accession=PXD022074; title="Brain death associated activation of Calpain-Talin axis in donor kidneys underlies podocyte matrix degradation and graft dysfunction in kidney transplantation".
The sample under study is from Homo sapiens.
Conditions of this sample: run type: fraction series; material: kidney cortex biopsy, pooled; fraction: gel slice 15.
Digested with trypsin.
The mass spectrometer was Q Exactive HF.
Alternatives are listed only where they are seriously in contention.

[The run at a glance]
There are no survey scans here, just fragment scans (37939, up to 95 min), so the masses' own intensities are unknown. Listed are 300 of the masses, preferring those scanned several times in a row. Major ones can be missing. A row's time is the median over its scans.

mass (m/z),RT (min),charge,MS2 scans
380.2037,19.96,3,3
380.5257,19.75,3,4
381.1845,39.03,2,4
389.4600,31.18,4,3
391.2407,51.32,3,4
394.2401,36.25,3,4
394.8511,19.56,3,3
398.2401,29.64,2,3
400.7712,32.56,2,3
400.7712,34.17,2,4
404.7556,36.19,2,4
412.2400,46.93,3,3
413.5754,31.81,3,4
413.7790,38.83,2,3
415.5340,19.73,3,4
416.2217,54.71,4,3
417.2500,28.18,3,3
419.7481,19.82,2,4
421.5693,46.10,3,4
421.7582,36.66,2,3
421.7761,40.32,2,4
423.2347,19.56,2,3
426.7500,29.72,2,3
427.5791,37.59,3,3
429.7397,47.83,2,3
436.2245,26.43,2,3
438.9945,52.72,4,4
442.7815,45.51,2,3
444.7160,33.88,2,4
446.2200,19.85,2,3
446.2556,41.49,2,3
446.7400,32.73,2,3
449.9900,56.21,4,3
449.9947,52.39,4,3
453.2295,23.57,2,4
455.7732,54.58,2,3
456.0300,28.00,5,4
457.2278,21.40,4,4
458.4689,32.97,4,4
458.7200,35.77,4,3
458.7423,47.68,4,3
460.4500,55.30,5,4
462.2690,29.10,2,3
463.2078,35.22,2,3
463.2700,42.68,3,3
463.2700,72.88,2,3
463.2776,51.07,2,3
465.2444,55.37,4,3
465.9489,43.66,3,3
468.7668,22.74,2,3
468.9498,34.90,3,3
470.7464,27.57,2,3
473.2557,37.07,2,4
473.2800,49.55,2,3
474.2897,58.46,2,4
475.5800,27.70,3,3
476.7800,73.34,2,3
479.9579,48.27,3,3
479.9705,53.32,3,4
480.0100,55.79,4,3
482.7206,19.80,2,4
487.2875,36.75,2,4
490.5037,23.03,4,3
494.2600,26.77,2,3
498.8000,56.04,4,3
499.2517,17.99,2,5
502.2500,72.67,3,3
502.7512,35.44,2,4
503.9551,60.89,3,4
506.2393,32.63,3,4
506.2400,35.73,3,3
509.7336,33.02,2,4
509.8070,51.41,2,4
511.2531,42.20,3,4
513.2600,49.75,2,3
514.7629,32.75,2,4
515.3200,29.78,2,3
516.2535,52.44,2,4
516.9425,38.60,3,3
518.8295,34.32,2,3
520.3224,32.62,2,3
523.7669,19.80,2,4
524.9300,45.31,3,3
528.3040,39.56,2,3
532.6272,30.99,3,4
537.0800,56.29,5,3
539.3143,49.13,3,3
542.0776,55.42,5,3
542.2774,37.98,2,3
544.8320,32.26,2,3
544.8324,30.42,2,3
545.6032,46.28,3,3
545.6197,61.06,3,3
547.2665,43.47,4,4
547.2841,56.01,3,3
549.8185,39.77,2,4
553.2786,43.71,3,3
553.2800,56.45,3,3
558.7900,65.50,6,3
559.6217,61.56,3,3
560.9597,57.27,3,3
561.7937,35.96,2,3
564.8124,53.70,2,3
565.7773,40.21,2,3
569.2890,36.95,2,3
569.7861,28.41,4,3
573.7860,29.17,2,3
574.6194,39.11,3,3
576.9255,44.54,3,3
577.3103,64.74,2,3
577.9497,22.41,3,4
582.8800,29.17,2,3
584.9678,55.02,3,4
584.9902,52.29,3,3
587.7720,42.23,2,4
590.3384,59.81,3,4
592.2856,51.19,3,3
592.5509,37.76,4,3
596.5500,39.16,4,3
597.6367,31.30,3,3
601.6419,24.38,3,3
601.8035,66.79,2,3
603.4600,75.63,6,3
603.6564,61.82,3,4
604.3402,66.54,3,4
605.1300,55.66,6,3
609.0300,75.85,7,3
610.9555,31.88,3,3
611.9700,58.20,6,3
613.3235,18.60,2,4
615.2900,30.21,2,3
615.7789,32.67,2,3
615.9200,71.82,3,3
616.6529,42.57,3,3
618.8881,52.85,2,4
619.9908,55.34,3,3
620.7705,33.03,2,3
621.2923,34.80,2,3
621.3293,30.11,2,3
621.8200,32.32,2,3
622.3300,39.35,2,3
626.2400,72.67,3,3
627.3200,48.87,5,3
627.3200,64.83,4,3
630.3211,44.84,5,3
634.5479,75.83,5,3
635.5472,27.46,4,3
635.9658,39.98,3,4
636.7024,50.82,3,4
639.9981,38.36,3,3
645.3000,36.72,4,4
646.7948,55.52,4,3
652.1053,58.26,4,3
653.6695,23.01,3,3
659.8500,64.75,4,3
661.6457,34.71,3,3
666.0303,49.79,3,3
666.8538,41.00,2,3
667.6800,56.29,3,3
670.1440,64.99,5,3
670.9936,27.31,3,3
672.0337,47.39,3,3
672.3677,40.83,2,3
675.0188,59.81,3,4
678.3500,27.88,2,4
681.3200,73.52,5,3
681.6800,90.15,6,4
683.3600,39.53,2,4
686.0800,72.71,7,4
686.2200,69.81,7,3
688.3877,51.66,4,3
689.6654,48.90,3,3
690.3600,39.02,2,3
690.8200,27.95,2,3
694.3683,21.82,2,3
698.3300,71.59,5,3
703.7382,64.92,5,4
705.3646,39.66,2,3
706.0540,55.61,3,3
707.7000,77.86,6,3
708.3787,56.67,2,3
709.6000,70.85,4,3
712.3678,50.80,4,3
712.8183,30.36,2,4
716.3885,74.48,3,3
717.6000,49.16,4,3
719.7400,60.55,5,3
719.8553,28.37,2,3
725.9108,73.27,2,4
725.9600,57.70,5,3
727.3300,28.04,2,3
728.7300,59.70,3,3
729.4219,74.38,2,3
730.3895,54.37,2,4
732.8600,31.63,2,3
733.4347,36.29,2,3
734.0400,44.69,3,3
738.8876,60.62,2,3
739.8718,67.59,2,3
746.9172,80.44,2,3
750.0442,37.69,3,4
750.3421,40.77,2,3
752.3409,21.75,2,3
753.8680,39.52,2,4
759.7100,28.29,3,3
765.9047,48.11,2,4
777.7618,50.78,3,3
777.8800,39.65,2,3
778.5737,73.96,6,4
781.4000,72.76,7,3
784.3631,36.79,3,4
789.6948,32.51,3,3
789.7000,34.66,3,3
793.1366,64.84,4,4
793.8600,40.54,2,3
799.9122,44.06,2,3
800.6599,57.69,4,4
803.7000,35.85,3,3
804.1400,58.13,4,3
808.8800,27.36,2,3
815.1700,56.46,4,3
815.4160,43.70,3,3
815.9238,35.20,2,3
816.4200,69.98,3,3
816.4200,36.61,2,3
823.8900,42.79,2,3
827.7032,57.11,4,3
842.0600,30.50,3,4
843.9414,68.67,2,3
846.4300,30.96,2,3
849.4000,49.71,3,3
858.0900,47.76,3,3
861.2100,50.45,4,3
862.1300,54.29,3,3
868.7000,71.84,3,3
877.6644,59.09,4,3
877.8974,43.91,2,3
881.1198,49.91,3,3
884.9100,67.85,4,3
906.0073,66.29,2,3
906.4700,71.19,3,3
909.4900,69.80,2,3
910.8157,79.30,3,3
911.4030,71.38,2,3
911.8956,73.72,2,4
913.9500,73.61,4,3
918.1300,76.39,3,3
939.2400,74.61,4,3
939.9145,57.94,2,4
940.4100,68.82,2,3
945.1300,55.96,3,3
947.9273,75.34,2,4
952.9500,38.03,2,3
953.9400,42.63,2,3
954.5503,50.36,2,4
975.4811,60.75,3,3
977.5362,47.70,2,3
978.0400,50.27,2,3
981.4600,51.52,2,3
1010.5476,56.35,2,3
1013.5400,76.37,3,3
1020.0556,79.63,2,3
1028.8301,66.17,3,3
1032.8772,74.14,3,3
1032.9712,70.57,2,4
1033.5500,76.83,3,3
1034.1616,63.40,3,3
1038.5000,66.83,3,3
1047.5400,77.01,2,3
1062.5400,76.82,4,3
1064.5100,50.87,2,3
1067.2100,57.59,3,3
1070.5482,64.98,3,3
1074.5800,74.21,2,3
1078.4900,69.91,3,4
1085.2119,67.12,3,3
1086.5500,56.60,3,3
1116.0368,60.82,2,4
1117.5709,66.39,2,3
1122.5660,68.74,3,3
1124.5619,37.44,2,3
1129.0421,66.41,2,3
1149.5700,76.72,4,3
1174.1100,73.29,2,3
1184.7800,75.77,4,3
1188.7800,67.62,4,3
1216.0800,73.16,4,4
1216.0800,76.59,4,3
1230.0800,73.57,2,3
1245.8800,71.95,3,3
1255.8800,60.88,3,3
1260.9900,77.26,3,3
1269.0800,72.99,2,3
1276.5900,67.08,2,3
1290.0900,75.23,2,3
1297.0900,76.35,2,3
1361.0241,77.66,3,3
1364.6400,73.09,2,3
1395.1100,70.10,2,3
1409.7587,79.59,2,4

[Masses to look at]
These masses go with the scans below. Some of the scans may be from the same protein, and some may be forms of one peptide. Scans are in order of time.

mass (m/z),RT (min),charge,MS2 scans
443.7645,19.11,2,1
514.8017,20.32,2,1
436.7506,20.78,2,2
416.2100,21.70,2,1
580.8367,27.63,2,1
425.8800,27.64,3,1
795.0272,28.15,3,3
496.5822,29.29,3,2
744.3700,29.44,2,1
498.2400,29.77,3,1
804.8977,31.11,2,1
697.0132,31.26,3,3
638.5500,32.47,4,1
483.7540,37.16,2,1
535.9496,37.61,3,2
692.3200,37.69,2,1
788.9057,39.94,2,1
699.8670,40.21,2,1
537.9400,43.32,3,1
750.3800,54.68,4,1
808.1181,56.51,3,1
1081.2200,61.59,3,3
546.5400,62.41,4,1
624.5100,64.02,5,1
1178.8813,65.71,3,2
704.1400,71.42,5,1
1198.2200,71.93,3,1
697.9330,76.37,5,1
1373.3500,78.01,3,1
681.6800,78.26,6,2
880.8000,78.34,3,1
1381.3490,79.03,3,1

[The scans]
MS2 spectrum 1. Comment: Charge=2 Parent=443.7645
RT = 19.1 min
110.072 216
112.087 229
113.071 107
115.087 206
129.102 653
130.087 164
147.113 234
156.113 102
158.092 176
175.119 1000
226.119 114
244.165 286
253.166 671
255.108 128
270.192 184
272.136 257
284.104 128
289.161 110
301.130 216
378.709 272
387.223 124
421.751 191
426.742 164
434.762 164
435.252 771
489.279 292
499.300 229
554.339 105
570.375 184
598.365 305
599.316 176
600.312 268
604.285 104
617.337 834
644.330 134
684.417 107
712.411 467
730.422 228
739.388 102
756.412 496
Peptide call: IRQTVNR
How sure: 0.99
Source protein: Transcriptional activator protein Pur-alpha (PURA, Q00577) (or a close relative)
Fragment annotation: {"Imm-R-NH3": 112.087, "y1-NH3": 158.092, "y1": 175.119, "b2-NH3": 253.166, "b2": 270.192, "y2-NH3": 272.136, "y2": 289.161, "y6-NH3++": 378.709, "y6++": 387.223, "precursor-H2O++": 434.762, "precursor-NH3++": 435.252, "y4": 489.279, "b4": 499.300, "a5": 570.375, "b5": 598.365, "y5-NH3": 600.312, "y5": 617.337, "a6": 684.417, "b6": 712.411, "y6-NH3": 756.412}

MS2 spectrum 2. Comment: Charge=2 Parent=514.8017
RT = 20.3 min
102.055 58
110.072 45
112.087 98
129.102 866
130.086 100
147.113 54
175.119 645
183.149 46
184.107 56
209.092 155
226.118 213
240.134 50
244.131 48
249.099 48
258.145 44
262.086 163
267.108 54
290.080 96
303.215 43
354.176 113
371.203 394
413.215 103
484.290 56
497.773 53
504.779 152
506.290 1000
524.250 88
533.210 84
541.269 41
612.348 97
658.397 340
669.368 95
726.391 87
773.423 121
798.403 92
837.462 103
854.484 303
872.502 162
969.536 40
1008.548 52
Peptide call: RVDIQNKR
How sure: 0.99
Source protein: Transcriptional activator protein Pur-alpha (PURA, Q00577)
Fragment annotation: {"Imm-R-NH3": 112.087, "y1": 175.119, "y2": 303.215, "b3-NH3": 354.176, "b3": 371.203, "b4": 484.290, "precursor-NH3++": 506.290, "b5": 612.348, "y5": 658.397, "b6": 726.391, "y6": 773.423, "b7-NH3": 837.462, "b7": 854.484, "y7": 872.502}

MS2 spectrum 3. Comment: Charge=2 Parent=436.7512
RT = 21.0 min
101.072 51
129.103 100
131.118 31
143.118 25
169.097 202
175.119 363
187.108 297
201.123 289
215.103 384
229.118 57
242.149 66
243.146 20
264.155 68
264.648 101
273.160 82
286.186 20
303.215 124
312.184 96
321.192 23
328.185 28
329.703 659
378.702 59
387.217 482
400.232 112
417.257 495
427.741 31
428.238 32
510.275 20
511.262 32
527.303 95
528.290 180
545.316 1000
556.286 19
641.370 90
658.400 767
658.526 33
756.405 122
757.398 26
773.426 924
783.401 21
Against scan 2, this peptide measures about 156.10 Da lighter. Recurring here: scan 2's y1, y2, y5 and y6. Shifted by that mass: that scan's b3 to 215.103 (b2 here), b4 to 328.185 (b3 here).
Peptide call: VDIQNKR
How sure: 0.99
Source protein: Transcriptional activator protein Pur-alpha (PURA, Q00577)
Fragment annotation: {"Imm-Q": 101.072, "y1": 175.119, "a2": 187.108, "DI-CO internal": 201.123, "b2": 215.103, "DI internal": 229.118, "IQ internal": 242.149, "NK internal": 243.146, "y4-NH3++": 264.648, "y4++": 273.160, "y2-NH3": 286.186, "y2": 303.215, "y5-NH3++": 321.192, "b3": 328.185, "y5++": 329.703, "y6-NH3++": 378.702, "y6++": 387.217, "y3-NH3": 400.232, "y3": 417.257, "precursor-H2O++": 427.741, "precursor-NH3++": 428.238, "y4-H2O": 527.303, "y4-NH3": 528.290, "y4": 545.316, "y5-NH3": 641.370, "y5": 658.400, "y6-NH3": 756.405, "y6": 773.426}

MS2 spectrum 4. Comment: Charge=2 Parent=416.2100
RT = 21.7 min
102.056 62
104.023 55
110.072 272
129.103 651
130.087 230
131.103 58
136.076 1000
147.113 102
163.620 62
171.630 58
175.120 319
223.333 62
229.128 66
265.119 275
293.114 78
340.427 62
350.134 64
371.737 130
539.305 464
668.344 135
Peptide call: YEGGIHR
How sure: 0.95
Source protein: Peptide chain release factor 1, mitochondrial (MTRF1, O75570)
Fragment annotation: {"Imm-E": 102.056, "Imm-H": 110.072, "Imm-Y": 136.076, "y1": 175.120, "a2": 265.119, "b2": 293.114, "b3": 350.134, "y5": 539.305, "y6": 668.344}

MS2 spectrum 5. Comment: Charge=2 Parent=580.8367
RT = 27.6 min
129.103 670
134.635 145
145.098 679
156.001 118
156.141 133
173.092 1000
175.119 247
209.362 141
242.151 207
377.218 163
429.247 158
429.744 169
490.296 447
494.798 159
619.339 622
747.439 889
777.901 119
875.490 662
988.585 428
Peptide call: TALQKEITTR
How sure: 0.99
Source protein: Epithelial cell adhesion molecule (EPCAM, P16422)
Fragment annotation: {"a2": 145.098, "b2": 173.092, "y1": 175.119, "LQ internal": 242.151, "y3": 377.218, "y7-H2O++": 429.247, "y7-NH3++": 429.744, "y4": 490.296, "y8++": 494.798, "y5": 619.339, "y6": 747.439, "y7": 875.490, "y8": 988.585}

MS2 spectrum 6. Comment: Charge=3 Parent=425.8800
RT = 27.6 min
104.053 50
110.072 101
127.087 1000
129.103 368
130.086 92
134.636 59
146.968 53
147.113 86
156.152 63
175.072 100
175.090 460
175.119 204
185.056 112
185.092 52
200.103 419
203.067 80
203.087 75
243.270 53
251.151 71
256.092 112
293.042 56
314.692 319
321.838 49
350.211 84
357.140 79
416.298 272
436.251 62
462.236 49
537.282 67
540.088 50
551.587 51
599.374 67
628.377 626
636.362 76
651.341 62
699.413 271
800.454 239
Peptide call: AMDSATAPDKIR
How sure: 0.90
Source protein: Lysophosphatidic acid phosphatase type 6 (ACP6, Q9NPH0)
Fragment annotation: {"Imm-M": 104.053, "DS-CO internal": 175.072, "a2": 175.090, "y1": 175.119, "DS-H2O internal": 185.056, "DS internal": 203.067, "b2": 203.087, "y5++": 314.692, "y6++": 350.211, "y3": 416.298, "y8++": 436.251, "y10++": 537.282, "y5": 628.377, "y6": 699.413}

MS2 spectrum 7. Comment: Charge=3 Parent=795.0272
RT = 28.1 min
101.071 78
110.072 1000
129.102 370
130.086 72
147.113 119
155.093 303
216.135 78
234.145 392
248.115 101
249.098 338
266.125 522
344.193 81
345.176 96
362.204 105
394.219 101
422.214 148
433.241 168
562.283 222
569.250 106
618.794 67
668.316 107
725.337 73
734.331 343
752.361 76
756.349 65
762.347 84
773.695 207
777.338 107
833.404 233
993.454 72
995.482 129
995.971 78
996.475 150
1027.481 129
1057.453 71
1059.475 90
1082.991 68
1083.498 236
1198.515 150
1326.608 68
Peptide call: HQGVM(ox)VGM(ox)GQKDSYVGDEAQSK
How sure: 0.99
Source protein: Actin, cytoplasmic 1 (ACTB, P60709) (or a close relative)
Fragment annotation: {"Imm-Q": 101.071, "Imm-H": 110.072, "y1-H2O": 129.102, "y1-NH3": 130.086, "y1": 147.113, "y2-H2O": 216.135, "y2": 234.145, "b2-H2O": 248.115, "b2-NH3": 249.098, "b2": 266.125, "y3-H2O": 344.193, "y3-NH3": 345.176, "y3": 362.204, "a4": 394.219, "b4": 422.214, "y4": 433.241, "y5": 562.283, "b5": 569.250, "b6": 668.316, "b7": 725.337, "y7": 734.331, "y14++": 756.349, "precursor-CH4SO+++": 773.695, "y8": 833.404, "b10-CH4SO": 993.454, "y20-CH4SO++": 1027.481, "b10": 1057.453, "y20++": 1059.475, "y10": 1083.498, "y11": 1198.515, "y12": 1326.608}

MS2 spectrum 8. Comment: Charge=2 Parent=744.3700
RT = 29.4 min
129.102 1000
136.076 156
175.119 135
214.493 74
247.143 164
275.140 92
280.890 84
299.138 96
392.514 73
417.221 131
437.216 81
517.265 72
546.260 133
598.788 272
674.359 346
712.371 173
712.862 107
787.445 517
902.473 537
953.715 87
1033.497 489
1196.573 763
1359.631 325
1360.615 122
Peptide call: KYYMDLKENQR
How sure: 0.99
Source protein: Transcriptional activator protein Pur-alpha (PURA, Q00577)
Fragment annotation: {"Imm-Y": 136.076, "y1": 175.119, "b2-NH3": 275.140, "y3": 417.221, "b3-H2O": 437.216, "y8++": 517.265, "y4": 546.260, "y9++": 598.788, "y5": 674.359, "y6": 787.445, "y7": 902.473, "y8": 1033.497, "y9": 1196.573, "y10": 1359.631}

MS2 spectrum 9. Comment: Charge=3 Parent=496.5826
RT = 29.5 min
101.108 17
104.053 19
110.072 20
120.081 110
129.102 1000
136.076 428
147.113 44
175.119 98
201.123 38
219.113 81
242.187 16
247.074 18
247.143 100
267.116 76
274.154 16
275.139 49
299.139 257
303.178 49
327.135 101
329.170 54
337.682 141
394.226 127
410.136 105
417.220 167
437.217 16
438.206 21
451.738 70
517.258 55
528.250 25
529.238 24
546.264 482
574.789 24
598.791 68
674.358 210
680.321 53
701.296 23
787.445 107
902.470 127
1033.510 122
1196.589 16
The same neutral mass as scan 8, at another charge and at about the same time. The peaks in common include scan 8's y3, y4, y5, y6, y7, y8, y8++ and y9++.
Peptide call: KYYMDLKENQR
How sure: 0.99
Source protein: Transcriptional activator protein Pur-alpha (PURA, Q00577)
Fragment annotation: {"a1": 101.108, "Imm-M": 104.053, "Imm-Y": 136.076, "y1": 175.119, "b3-H2O++": 219.113, "LK internal": 242.187, "MD internal": 247.074, "b2-H2O": 274.154, "b2-NH3": 275.139, "YY-CO internal": 299.139, "y2": 303.178, "YY internal": 327.135, "y5-NH3++": 329.170, "y5++": 337.682, "y6++": 394.226, "YMD internal": 410.136, "y3": 417.220, "b3-H2O": 437.217, "b3-NH3": 438.206, "y7++": 451.738, "y8++": 517.258, "y4-H2O": 528.250, "y4-NH3": 529.238, "y4": 546.264, "y9++": 598.791, "y5": 674.358, "y10++": 680.321, "b5": 701.296, "y6": 787.445, "y7": 902.470, "y8": 1033.510}

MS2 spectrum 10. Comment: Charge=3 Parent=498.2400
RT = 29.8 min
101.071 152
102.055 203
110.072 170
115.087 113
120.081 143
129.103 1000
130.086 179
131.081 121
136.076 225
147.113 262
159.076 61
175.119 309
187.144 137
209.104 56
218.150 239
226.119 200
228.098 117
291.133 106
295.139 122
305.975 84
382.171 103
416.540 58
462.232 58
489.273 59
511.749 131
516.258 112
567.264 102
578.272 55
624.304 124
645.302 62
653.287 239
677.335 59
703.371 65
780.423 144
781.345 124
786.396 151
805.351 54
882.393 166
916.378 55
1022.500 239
Peptide call: ASSPQGFDVDRDAK
How sure: 0.99
Source protein: Annexin A13 (ANXA13, P27216)
Fragment annotation: {"Imm-Q": 101.071, "Imm-F": 120.081, "y1-H2O": 129.103, "y1-NH3": 130.086, "a2": 131.081, "y1": 147.113, "b2": 159.076, "y2": 218.150, "b3-H2O": 228.098, "y11+++": 416.540, "y4": 489.273, "y9++": 511.749, "y10-NH3++": 567.264, "y11++": 624.304, "y6": 703.371}

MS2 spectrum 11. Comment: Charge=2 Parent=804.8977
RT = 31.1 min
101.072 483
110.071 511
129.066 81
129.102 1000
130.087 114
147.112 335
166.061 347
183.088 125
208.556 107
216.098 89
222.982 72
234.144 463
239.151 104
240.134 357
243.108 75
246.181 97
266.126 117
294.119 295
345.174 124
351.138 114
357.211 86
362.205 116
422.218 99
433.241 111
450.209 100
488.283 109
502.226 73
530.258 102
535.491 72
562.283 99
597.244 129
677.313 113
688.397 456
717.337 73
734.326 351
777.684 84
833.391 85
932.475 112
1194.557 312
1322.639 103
Peptide call: none found

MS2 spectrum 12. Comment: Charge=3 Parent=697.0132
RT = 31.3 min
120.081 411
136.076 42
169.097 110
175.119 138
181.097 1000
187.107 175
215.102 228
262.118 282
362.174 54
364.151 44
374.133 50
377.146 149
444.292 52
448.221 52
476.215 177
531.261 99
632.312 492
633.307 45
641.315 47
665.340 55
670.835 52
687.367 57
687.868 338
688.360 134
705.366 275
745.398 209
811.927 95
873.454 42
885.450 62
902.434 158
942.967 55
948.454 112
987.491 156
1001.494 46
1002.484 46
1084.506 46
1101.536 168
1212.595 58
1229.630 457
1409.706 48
Peptide call: no confident match

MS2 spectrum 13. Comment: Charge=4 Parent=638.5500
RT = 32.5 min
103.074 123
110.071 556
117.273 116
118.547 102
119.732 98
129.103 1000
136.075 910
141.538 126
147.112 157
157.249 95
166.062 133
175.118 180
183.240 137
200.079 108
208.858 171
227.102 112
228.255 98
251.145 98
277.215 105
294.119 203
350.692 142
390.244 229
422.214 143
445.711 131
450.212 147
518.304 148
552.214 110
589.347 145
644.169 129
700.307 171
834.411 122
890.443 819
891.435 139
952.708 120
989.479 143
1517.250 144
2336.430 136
Peptide call: (fo)-HQGVMVGM(ox)GQKDSYVGDEAQSKR
How sure: 0.20
Also possible: (fo)-HQGVM(ox)VGMGQKDSYVGDEAQSKR, 0.20
The site of the modification is ambiguous.
Source protein: Actin, cytoplasmic 1 (ACTB, P60709) (or a close relative), if the peptide is right
Fragment annotation (top candidate): {"Imm-H": 110.071, "Imm-Y": 136.075, "b1": 166.062, "y1": 175.118, "y4-NH3++": 251.145, "b2": 294.119, "y6-H2O++": 350.692, "y3": 390.244, "a4": 422.214, "b4": 450.212, "y4": 518.304, "y5": 589.347, "b13++": 700.307, "y15++": 834.411, "y8": 890.443}

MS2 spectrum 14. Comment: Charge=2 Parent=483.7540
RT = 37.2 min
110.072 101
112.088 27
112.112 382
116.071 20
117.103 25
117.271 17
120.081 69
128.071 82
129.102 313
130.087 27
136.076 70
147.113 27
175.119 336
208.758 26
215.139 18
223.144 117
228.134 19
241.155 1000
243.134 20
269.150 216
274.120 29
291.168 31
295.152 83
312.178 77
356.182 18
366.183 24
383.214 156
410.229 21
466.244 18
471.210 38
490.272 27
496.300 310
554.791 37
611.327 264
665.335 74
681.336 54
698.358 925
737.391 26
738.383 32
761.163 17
Peptide call: unknown

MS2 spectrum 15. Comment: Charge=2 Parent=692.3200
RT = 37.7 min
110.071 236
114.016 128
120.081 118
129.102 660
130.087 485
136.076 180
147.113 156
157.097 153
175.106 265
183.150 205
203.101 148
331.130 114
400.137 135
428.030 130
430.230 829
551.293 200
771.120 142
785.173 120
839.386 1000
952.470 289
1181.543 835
Peptide call: TTGGDIC(cam)QQFTR
How sure: 0.90
Source protein: Peptide chain release factor 1, mitochondrial (MTRF1, O75570)
Fragment annotation: {"Imm-F": 120.081, "a2": 175.106, "b2": 203.101, "y4": 551.293, "y6": 839.386, "y7": 952.470, "y10": 1181.543}

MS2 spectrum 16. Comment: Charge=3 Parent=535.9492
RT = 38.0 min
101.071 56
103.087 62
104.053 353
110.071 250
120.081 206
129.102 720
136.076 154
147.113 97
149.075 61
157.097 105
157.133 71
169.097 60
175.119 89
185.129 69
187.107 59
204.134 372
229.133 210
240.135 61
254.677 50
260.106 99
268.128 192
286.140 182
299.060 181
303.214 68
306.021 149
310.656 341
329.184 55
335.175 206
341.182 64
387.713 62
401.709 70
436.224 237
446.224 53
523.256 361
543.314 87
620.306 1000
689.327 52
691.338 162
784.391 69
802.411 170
Peptide call: MQKEITALAPSTM(cam)K
How sure: 0.70
Source protein: Actin, cytoplasmic 1 (ACTB, P60709) (or a close relative), if the peptide is right
Fragment annotation: {"Imm-Q": 101.071, "Imm-M": 104.053, "y1-H2O": 129.102, "y1": 147.113, "AL-CO internal": 157.133, "AP internal": 169.097, "AL internal": 185.129, "b2": 260.106, "PST-H2O internal": 268.128, "PST internal": 286.140, "y5++": 310.656, "y2": 335.175, "b7++": 401.709, "y3": 436.224, "y4": 523.256, "y5": 620.306, "y6": 691.338, "b7": 802.411}

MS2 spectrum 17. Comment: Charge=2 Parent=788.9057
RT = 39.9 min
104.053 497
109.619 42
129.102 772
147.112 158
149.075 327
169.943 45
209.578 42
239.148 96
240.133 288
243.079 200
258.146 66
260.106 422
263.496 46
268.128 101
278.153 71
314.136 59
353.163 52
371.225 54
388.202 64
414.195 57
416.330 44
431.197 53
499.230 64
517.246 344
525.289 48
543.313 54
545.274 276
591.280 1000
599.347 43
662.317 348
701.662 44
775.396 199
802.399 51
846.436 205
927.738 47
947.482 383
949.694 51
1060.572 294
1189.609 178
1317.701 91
Peptide call: MQKEITALAPS(fo)TMK
How sure: 0.65
Also possible: MQKEITALAPST(fo)MK, 0.20
The site of the modification is ambiguous.
Source protein: Actin, cytoplasmic 1 (ACTB, P60709) (or a close relative)
Fragment annotation (top candidate): {"Imm-M": 104.053, "y1-H2O": 129.102, "y1": 147.112, "KE-H2O internal": 240.133, "b2-NH3": 243.079, "KE internal": 258.146, "b2": 260.106, "y2": 278.153, "PS(fo)T internal": 314.136, "KEI internal": 371.225, "b3": 388.202, "b4-H2O": 499.230, "b4": 517.246, "y5": 591.280, "y6": 662.317, "y7": 775.396, "b7": 802.399, "y8": 846.436, "y9": 947.482, "y10": 1060.572, "y11": 1189.609, "y12": 1317.701}

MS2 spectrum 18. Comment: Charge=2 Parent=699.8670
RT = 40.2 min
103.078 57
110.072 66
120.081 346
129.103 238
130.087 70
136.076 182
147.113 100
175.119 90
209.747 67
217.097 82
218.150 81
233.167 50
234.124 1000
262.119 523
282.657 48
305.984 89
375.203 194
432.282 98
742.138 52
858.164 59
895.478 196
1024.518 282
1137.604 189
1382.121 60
Peptide call: NFIEGDYKTIAK
How sure: 0.99
Source protein: Endophilin-B1 (SH3GLB1, Q9Y371)
Fragment annotation: {"Imm-F": 120.081, "y1-H2O": 129.103, "y1-NH3": 130.087, "Imm-Y": 136.076, "y1": 147.113, "y2": 218.150, "a2": 234.124, "b2": 262.119, "b3": 375.203, "y4": 432.282, "y8": 895.478, "y9": 1024.518, "y10": 1137.604}

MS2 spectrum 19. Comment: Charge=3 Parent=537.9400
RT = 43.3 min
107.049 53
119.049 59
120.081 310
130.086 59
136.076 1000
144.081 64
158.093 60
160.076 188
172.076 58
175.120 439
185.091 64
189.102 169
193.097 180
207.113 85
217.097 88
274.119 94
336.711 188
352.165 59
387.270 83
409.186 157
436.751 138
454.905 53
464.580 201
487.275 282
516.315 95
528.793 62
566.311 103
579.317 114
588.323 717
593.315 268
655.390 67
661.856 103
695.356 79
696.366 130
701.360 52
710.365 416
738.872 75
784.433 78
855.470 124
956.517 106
Peptide call: no reliable match

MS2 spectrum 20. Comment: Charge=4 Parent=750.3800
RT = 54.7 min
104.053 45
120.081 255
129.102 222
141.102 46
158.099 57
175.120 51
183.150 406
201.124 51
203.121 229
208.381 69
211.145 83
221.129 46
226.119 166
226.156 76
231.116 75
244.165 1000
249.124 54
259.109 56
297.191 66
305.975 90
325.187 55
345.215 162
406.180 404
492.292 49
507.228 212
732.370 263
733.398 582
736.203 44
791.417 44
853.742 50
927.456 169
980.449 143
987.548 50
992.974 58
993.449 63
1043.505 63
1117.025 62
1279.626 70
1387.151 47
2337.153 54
Peptide call: MVPIPAGVFTMGTDDPQIKQDGEAPARR with an M+1 precursor
How sure: 0.90
Source protein: Formylglycine-generating enzyme (SUMF1, Q8NBK3)
Fragment annotation: {"Imm-M": 104.053, "Imm-F": 120.081, "y1": 175.120, "a2": 203.121, "PAG internal": 226.119, "b2": 231.116, "PAGV internal": 325.187, "y13++": 733.398, "y17++": 927.456, "y18++": 992.974, "y19++": 1043.505, "y20++": 1117.025}

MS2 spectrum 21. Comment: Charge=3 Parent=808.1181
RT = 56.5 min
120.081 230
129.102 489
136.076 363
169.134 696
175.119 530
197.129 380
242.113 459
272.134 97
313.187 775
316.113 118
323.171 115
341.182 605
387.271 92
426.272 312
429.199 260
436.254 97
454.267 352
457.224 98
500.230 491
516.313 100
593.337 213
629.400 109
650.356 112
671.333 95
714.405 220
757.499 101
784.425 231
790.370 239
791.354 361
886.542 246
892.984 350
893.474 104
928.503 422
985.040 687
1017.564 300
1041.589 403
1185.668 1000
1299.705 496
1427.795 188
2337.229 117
Peptide call: SGPVILADEIKNPAMEKLELVR
How sure: 0.99
Source protein: Arfaptin-1 (ARFIP1, P53367)
Fragment annotation: {"PV-CO internal": 169.134, "y1": 175.119, "PV internal": 197.129, "b3": 242.113, "a4": 313.187, "ADE internal": 316.113, "b4-H2O": 323.171, "b4": 341.182, "y3": 387.271, "a5": 426.272, "LADE internal": 429.199, "b5-H2O": 436.254, "b5": 454.267, "y4": 516.313, "y10++": 593.337, "y5": 629.400, "y11++": 650.356, "y12++": 714.405, "y6": 757.499, "y7": 886.542, "y15++": 892.984, "y16++": 928.503, "y17++": 985.040, "y8": 1017.564, "y18++": 1041.589, "y10": 1185.668, "y11": 1299.705, "y12": 1427.795}

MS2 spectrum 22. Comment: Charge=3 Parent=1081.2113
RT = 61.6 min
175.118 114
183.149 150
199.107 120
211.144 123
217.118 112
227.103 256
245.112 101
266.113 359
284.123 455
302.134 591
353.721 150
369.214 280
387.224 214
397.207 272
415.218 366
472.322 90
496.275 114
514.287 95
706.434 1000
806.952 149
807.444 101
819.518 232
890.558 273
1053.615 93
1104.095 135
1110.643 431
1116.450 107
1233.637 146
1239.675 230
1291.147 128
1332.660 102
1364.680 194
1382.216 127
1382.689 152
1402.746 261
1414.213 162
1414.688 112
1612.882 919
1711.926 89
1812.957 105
Peptide call: (ac)-TTGIVM(ox)DSGDGVTHTVPIYEGYALPHAILR
How sure: 0.90
Source protein: Actin, cytoplasmic 1 (ACTB, P60709) (or a close relative)
Fragment annotation: {"y1": 175.118, "PI-CO internal": 183.149, "PI internal": 211.144, "a2": 217.118, "b2-H2O": 227.103, "b2": 245.112, "b3-H2O": 284.123, "b3": 302.134, "y6++": 353.721, "a4": 387.224, "b4-H2O": 397.207, "b4": 415.218, "y4": 472.322, "b5-H2O": 496.275, "b5": 514.287, "y6": 706.434, "y14++": 806.952, "y7": 819.518, "y8": 890.558, "y9": 1053.615, "y20++": 1104.095, "y10": 1110.643, "y23++": 1233.637, "y11": 1239.675, "y24++": 1291.147, "y25++": 1364.680, "y12": 1402.746, "y26++": 1414.213, "y14": 1612.882, "y15": 1711.926}

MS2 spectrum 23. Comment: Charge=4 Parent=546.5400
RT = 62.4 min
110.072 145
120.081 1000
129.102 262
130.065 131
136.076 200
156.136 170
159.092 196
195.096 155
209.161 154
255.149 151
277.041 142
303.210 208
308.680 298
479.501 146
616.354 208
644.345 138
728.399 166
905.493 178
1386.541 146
Peptide call: KLAADAGTFLSRAVQFTEEK with an M+1 precursor
How sure: 0.35
Also possible: KLAADAGTFLSRAVQ(deam)FTEEK, 0.15
A deamidated peptide is hard to tell from a heavier isotope of the unmodified one.
Source protein: Endophilin-B1 (SH3GLB1, Q9Y371), if the peptide is right
Fragment annotation (top candidate): {"Imm-F": 120.081, "y1-H2O": 129.102, "b12++": 616.354, "b8": 728.399}

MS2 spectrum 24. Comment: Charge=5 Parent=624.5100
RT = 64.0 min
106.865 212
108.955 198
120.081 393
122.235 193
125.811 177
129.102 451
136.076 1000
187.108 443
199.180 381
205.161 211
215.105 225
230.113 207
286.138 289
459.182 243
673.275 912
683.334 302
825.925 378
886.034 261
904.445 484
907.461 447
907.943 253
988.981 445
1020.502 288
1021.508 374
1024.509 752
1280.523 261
Peptide call: TQNDVDIADVAYYFEKDVKGESLFHSK
How sure: 0.90
Source protein: Epithelial cell adhesion molecule (EPCAM, P16422)
Fragment annotation: {"Imm-F": 120.081, "y1-H2O": 129.102, "Imm-Y": 136.076, "b2": 230.113, "ADV internal": 286.138, "b4": 459.182, "b6": 673.275, "y17+++": 683.334, "y14++": 825.925, "y8": 904.445, "y15++": 907.461, "y16++": 988.981, "y17++": 1024.509}

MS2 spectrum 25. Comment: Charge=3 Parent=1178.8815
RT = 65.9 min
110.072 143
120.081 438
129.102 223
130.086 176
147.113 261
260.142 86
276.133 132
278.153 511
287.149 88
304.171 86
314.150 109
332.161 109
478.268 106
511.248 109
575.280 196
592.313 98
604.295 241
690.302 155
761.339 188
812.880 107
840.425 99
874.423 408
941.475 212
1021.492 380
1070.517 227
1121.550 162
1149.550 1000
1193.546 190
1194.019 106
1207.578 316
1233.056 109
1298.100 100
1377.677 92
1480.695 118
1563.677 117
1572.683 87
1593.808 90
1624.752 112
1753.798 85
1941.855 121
Peptide call: FRC(cam)PEALFQPSFLGMESC(cam)GIHETTFNSIMK
How sure: 0.99
Source protein: Actin, cytoplasmic 1 (ACTB, P60709) (or a close relative)
Fragment annotation: {"Imm-H": 110.072, "Imm-F": 120.081, "y1-H2O": 129.102, "y1-NH3": 130.086, "y1": 147.113, "y2-H2O": 260.142, "FQ internal": 276.133, "y2": 278.153, "b2-NH3": 287.149, "b2": 304.171, "PSF-H2O internal": 314.150, "PSF internal": 332.161, "y4": 478.268, "b8++": 511.248, "b9++": 575.280, "y5": 592.313, "y10++": 604.295, "b5": 690.302, "b6": 761.339, "y14++": 812.880, "y7": 840.425, "b7": 874.423, "y8": 941.475, "b8": 1021.492, "y9": 1070.517, "a9": 1121.550, "b9": 1149.550, "y21++": 1193.546, "y10": 1207.578, "b21++": 1233.056, "y12": 1377.677, "b12": 1480.695, "b27-H2O++": 1563.677, "b27++": 1572.683, "b13": 1593.808, "y14": 1624.752, "y15": 1753.798, "y17": 1941.855}

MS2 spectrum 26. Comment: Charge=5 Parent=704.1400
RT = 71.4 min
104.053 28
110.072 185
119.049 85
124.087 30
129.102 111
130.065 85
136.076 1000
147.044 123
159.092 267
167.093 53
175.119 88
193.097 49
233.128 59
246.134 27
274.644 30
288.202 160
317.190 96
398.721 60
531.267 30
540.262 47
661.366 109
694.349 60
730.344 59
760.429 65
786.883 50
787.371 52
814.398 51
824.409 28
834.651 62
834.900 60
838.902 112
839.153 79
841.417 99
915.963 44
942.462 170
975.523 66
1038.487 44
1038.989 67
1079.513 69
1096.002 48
Peptide call: YPIEHGIVTNW(ox)DDMEKIWH(cam)HTFYNELR
How sure: 0.35
Source protein: Actin, cytoplasmic 1 (ACTB, P60709) (or a close relative), if the peptide is right
Fragment annotation: {"Imm-M": 104.053, "Imm-H": 110.072, "Imm-Y": 136.076, "Imm-W": 159.092, "y1": 175.119, "a2": 233.128, "y2": 288.202, "y8++": 540.262, "y5": 694.349, "y10++": 730.344, "y11++": 786.883, "y6": 841.417, "y7": 942.462, "y15++": 1038.487, "y15++ iso1": 1038.989, "y8": 1079.513, "y16++": 1096.002}

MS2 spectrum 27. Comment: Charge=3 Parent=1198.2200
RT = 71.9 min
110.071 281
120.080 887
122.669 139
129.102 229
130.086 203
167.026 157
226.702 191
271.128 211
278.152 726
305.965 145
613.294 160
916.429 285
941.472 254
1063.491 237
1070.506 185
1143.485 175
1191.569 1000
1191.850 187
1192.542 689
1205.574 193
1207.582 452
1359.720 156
Peptide call: (ac)-FRC(cam)PEALFQPSFLGM(ox)ESC(cam)GIHETTFNSIMK
How sure: 0.30
Source protein: Actin, cytoplasmic 1 (ACTB, P60709) (or a close relative), if the peptide is right
Fragment annotation: {"Imm-H": 110.071, "Imm-F": 120.080, "y1-H2O": 129.102, "y1-NH3": 130.086, "y2": 278.152, "b7": 916.429, "y8": 941.472, "b8": 1063.491, "y9": 1070.506, "b9": 1191.569, "precursor-NH3+++": 1192.542, "y10": 1207.582}

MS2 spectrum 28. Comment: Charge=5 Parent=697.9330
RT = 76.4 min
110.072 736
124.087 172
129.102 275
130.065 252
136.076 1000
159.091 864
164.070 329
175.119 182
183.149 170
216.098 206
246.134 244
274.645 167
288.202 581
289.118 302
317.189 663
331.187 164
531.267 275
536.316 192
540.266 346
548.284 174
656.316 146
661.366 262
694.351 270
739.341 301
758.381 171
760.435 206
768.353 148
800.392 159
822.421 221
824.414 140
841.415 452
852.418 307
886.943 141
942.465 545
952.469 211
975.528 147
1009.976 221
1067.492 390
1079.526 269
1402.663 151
Peptide call: (ac)-YPIEHGIVTNWDDMEKIWHHTFYNELR
How sure: 0.85
Source protein: Actin, cytoplasmic 1 (ACTB, P60709) (or a close relative)
Fragment annotation: {"Imm-H": 110.072, "Imm-Y": 136.076, "Imm-W": 159.091, "y1": 175.119, "TN internal": 216.098, "y2": 288.202, "y8-H2O++": 531.267, "y8++": 540.266, "y5": 694.351, "b6": 739.341, "y11++": 758.381, "y12++": 822.421, "y6": 841.415, "b7": 852.418, "y13++": 886.943, "y7": 942.465, "y14++": 952.469, "y15++": 1009.976, "y16++": 1067.492, "y8": 1079.526, "y10": 1402.663}

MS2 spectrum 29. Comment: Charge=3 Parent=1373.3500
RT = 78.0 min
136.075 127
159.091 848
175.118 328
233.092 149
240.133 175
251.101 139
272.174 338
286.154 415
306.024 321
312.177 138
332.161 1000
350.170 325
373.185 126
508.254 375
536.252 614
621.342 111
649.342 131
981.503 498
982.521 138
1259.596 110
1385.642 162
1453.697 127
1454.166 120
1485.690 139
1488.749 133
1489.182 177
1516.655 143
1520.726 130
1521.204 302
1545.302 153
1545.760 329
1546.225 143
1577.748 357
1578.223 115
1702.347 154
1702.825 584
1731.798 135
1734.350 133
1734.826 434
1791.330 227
Peptide call: YSVWIGGSILASLSTFQ(deam)QM(ox)WISKQEYDESGPSIVHR with an M+1 precursor
How sure: 0.35
Also possible: YSVWIGGSILASLSTFQQ(deam)M(ox)WISKQEYDESGPSIVHR with an M+1 precursor, 0.35; YSVWIGGSILASLSTFQQM(ox)WISKQ(deam)EYDESGPSIVHR with an M+1 precursor, 0.15
Source protein: Actin, cytoplasmic 1 (ACTB, P60709) (or a close relative)
Fragment annotation (top candidate): {"Imm-Y": 136.075, "Imm-W": 159.091, "y1": 175.118, "b2-H2O": 233.092, "b2": 251.101, "VW internal": 286.154, "y2": 312.177, "b3-H2O": 332.161, "b3": 350.170, "SVW internal": 373.185, "a4": 508.254, "b4": 536.252, "b5": 649.342, "y9": 981.503, "y11": 1259.596, "y23++": 1385.642, "y25-CH4SO++": 1453.697, "y25++": 1485.690, "y26++": 1521.204, "y27-CH4SO++": 1545.760, "y27++": 1577.748, "y31-CH4SO++": 1702.825, "y15": 1731.798, "y31++": 1734.826}

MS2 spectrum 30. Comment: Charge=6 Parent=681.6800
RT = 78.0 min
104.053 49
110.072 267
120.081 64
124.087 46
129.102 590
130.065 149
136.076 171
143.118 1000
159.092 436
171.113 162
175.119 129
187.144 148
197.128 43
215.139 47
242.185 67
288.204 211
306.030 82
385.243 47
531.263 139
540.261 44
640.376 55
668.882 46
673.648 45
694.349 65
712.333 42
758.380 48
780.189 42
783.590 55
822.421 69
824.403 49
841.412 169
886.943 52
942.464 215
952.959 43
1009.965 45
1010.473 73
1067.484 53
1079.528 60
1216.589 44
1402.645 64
Against scan 28, this peptide measures about 599.41 Da heavier. Recurring here: that scan's y6, y7, y8, y8++, y10, y11++, y12++ and y13++.
Peptide call: GILTLKYPIEHGIVTNWDDM(ox)EKIWHHTFYNELR
How sure: 0.85
Source protein: Actin, cytoplasmic 1 (ACTB, P60709) (or a close relative)
Fragment annotation: {"Imm-M": 104.053, "Imm-H": 110.072, "Imm-F": 120.081, "Imm-Y": 136.076, "a2": 143.118, "Imm-W": 159.092, "b2": 171.113, "y1": 175.119, "LT-CO internal": 187.144, "LT-H2O internal": 197.128, "LT internal": 215.139, "LK internal": 242.185, "y2": 288.204, "b4": 385.243, "y8-H2O++": 531.263, "y8++": 540.261, "y5": 694.349, "y11++": 758.380, "y12++": 822.421, "y6-NH3": 824.403, "y6": 841.412, "y13++": 886.943, "y7": 942.464, "y8": 1079.528, "y9": 1216.589, "y10": 1402.645}

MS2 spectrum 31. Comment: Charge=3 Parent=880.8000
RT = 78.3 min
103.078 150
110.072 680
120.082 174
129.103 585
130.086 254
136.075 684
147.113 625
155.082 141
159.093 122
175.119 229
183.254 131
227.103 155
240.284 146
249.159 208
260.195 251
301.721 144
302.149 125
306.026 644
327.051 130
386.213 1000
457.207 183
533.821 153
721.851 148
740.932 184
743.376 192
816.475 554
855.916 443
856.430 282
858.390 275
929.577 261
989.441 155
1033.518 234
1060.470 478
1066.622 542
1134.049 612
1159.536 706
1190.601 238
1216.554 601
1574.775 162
Peptide call: EDRESLQMAVGPFLHILESNLLK with an M+1 precursor
How sure: 0.99
Source protein: Lysophosphatidic acid phosphatase type 6 (ACP6, Q9NPH0)
Fragment annotation: {"Imm-H": 110.072, "Imm-F": 120.082, "y1-H2O": 129.103, "y1-NH3": 130.086, "y1": 147.113, "GP internal": 155.082, "y2": 260.195, "GPF internal": 302.149, "y9++": 533.821, "b13-H2O++": 721.851, "y13++": 740.932, "y7": 816.475, "b15++": 855.916, "b7": 858.390, "y8": 929.577, "b8": 989.441, "b18++": 1033.518, "b9": 1060.470, "y9": 1066.622, "b20++": 1134.049, "b10": 1159.536, "b21++": 1190.601, "b11": 1216.554}

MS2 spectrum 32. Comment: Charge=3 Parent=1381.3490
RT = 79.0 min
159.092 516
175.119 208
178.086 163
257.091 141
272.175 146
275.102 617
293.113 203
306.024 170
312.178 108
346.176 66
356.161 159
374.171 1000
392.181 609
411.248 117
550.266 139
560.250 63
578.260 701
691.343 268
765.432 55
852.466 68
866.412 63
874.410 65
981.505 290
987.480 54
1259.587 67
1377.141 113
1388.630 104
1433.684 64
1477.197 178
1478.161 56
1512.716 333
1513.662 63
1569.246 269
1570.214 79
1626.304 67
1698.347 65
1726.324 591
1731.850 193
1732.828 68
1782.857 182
Peptide call: (ac)-YSVWIGGSILASLSTFQQMWISKQEYDESGPSIVHR
How sure: 0.90
Source protein: Actin, cytoplasmic 1 (ACTB, P60709) (or a close relative)
Fragment annotation: {"Imm-W": 159.092, "y1": 175.119, "a1": 178.086, "b2-H2O": 275.102, "b2": 293.113, "y2": 312.178, "b3-H2O": 374.171, "b3": 392.181, "y3": 411.248, "a4": 550.266, "b4-H2O": 560.250, "b4": 578.260, "b5": 691.343, "y7": 765.432, "y8": 852.466, "y15++": 866.412, "b8-H2O": 874.410, "y9": 981.505, "b9-H2O": 987.480, "y11": 1259.587, "y23++": 1377.141, "y12": 1388.630, "y24++": 1433.684, "y25++": 1477.197, "y26++": 1512.716, "y27++": 1569.246, "y31++": 1726.324, "y15": 1731.850, "y32++": 1782.857}

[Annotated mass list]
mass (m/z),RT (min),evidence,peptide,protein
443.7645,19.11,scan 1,IRQTVNR,PURA (or a close relative)
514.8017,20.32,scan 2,RVDIQNKR,PURA
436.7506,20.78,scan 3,VDIQNKR,PURA
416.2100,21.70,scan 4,YEGGIHR,MTRF1
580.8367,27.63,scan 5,TALQKEITTR,EPCAM
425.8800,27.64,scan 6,AMDSATAPDKIR,ACP6
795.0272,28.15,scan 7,HQGVM(ox)VGM(ox)GQKDSYVGDEAQSK,ACTB (or a close relative)
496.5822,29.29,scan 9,KYYMDLKENQR,PURA
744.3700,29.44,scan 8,KYYMDLKENQR,PURA
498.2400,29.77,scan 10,ASSPQGFDVDRDAK,ANXA13
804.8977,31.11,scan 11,unlabelled,-
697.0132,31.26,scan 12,unlabelled,-
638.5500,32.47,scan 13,(fo)-HQGVMVGM(ox)GQKDSYVGDEAQSKR (only a guess),"ACTB (or a close relative), if the peptide is right"
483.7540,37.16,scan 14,unlabelled,-
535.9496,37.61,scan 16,MQKEITALAPSTM(cam)K (uncertain),"ACTB (or a close relative), if the peptide is right"
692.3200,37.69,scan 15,TTGGDIC(cam)QQFTR,MTRF1
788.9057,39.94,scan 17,MQKEITALAPS(fo)TMK (site uncertain),ACTB (or a close relative)
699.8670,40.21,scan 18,NFIEGDYKTIAK,SH3GLB1
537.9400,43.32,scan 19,unlabelled,-
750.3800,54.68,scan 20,MVPIPAGVFTMGTDDPQIKQDGEAPARR with an M+1 precursor,SUMF1
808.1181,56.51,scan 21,SGPVILADEIKNPAMEKLELVR,ARFIP1
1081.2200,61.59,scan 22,(ac)-TTGIVM(ox)DSGDGVTHTVPIYEGYALPHAILR,ACTB (or a close relative)
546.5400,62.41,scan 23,KLAADAGTFLSRAVQFTEEK with an M+1 precursor (only a guess),"SH3GLB1, if the peptide is right"
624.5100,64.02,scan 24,TQNDVDIADVAYYFEKDVKGESLFHSK,EPCAM
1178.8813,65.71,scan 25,FRC(cam)PEALFQPSFLGMESC(cam)GIHETTFNSIMK,ACTB (or a close relative)
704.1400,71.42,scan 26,YPIEHGIVTNW(ox)DDMEKIWH(cam)HTFYNELR (only a guess),"ACTB (or a close relative), if the peptide is right"
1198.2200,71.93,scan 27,(ac)-FRC(cam)PEALFQPSFLGM(ox)ESC(cam)GIHETTFNSIMK (only a guess),"ACTB (or a close relative), if the peptide is right"
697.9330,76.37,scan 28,(ac)-YPIEHGIVTNWDDMEKIWHHTFYNELR,ACTB (or a close relative)
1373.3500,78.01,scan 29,YSVWIGGSILASLSTFQ(deam)QM(ox)WISKQEYDESGPSIVHR with an M+1 precursor (uncertain),ACTB (or a close relative)
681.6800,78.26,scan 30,GILTLKYPIEHGIVTNWDDM(ox)EKIWHHTFYNELR,ACTB (or a close relative)
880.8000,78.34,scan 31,EDRESLQMAVGPFLHILESNLLK with an M+1 precursor,ACP6
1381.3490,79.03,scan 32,(ac)-YSVWIGGSILASLSTFQQMWISKQEYDESGPSIVHR,ACTB (or a close relative)

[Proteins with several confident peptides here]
- Scans 1, 2, 3, 8 and 9: 4 peptides of Transcriptional activator protein Pur-alpha (PURA, Q00577). These scans cover residues 65-72, 154-164 and 170-176 of its 322 residues. 1 of the peptides could also come from a close relative.
- Scans 4 and 15: 2 peptides of Peptide chain release factor 1, mitochondrial (MTRF1, O75570). These scans cover residues 194-205 and 253-259 of its 445 residues.
- Scans 5 and 24: 2 peptides of Epithelial cell adhesion molecule (EPCAM, P16422). These scans cover residues 164-173 and 203-229 of its 314 residues.
- Scans 6 and 31: 2 peptides of Lysophosphatidic acid phosphatase type 6 (ACP6, Q9NPH0). These scans cover residues 292-326 of its 428 residues.
- Scans 7, 17, 22, 25, 28, 29, 30 and 32: 7 peptides of Actin, cytoplasmic 1 (ACTB, P60709). These scans cover residues 40-61, 63-95, 148-177, 255-284, 313-326 and 337-372 of its 375 residues. Each could also come from a close relative. Scans 13, 16, 26 and 27 may belong here too.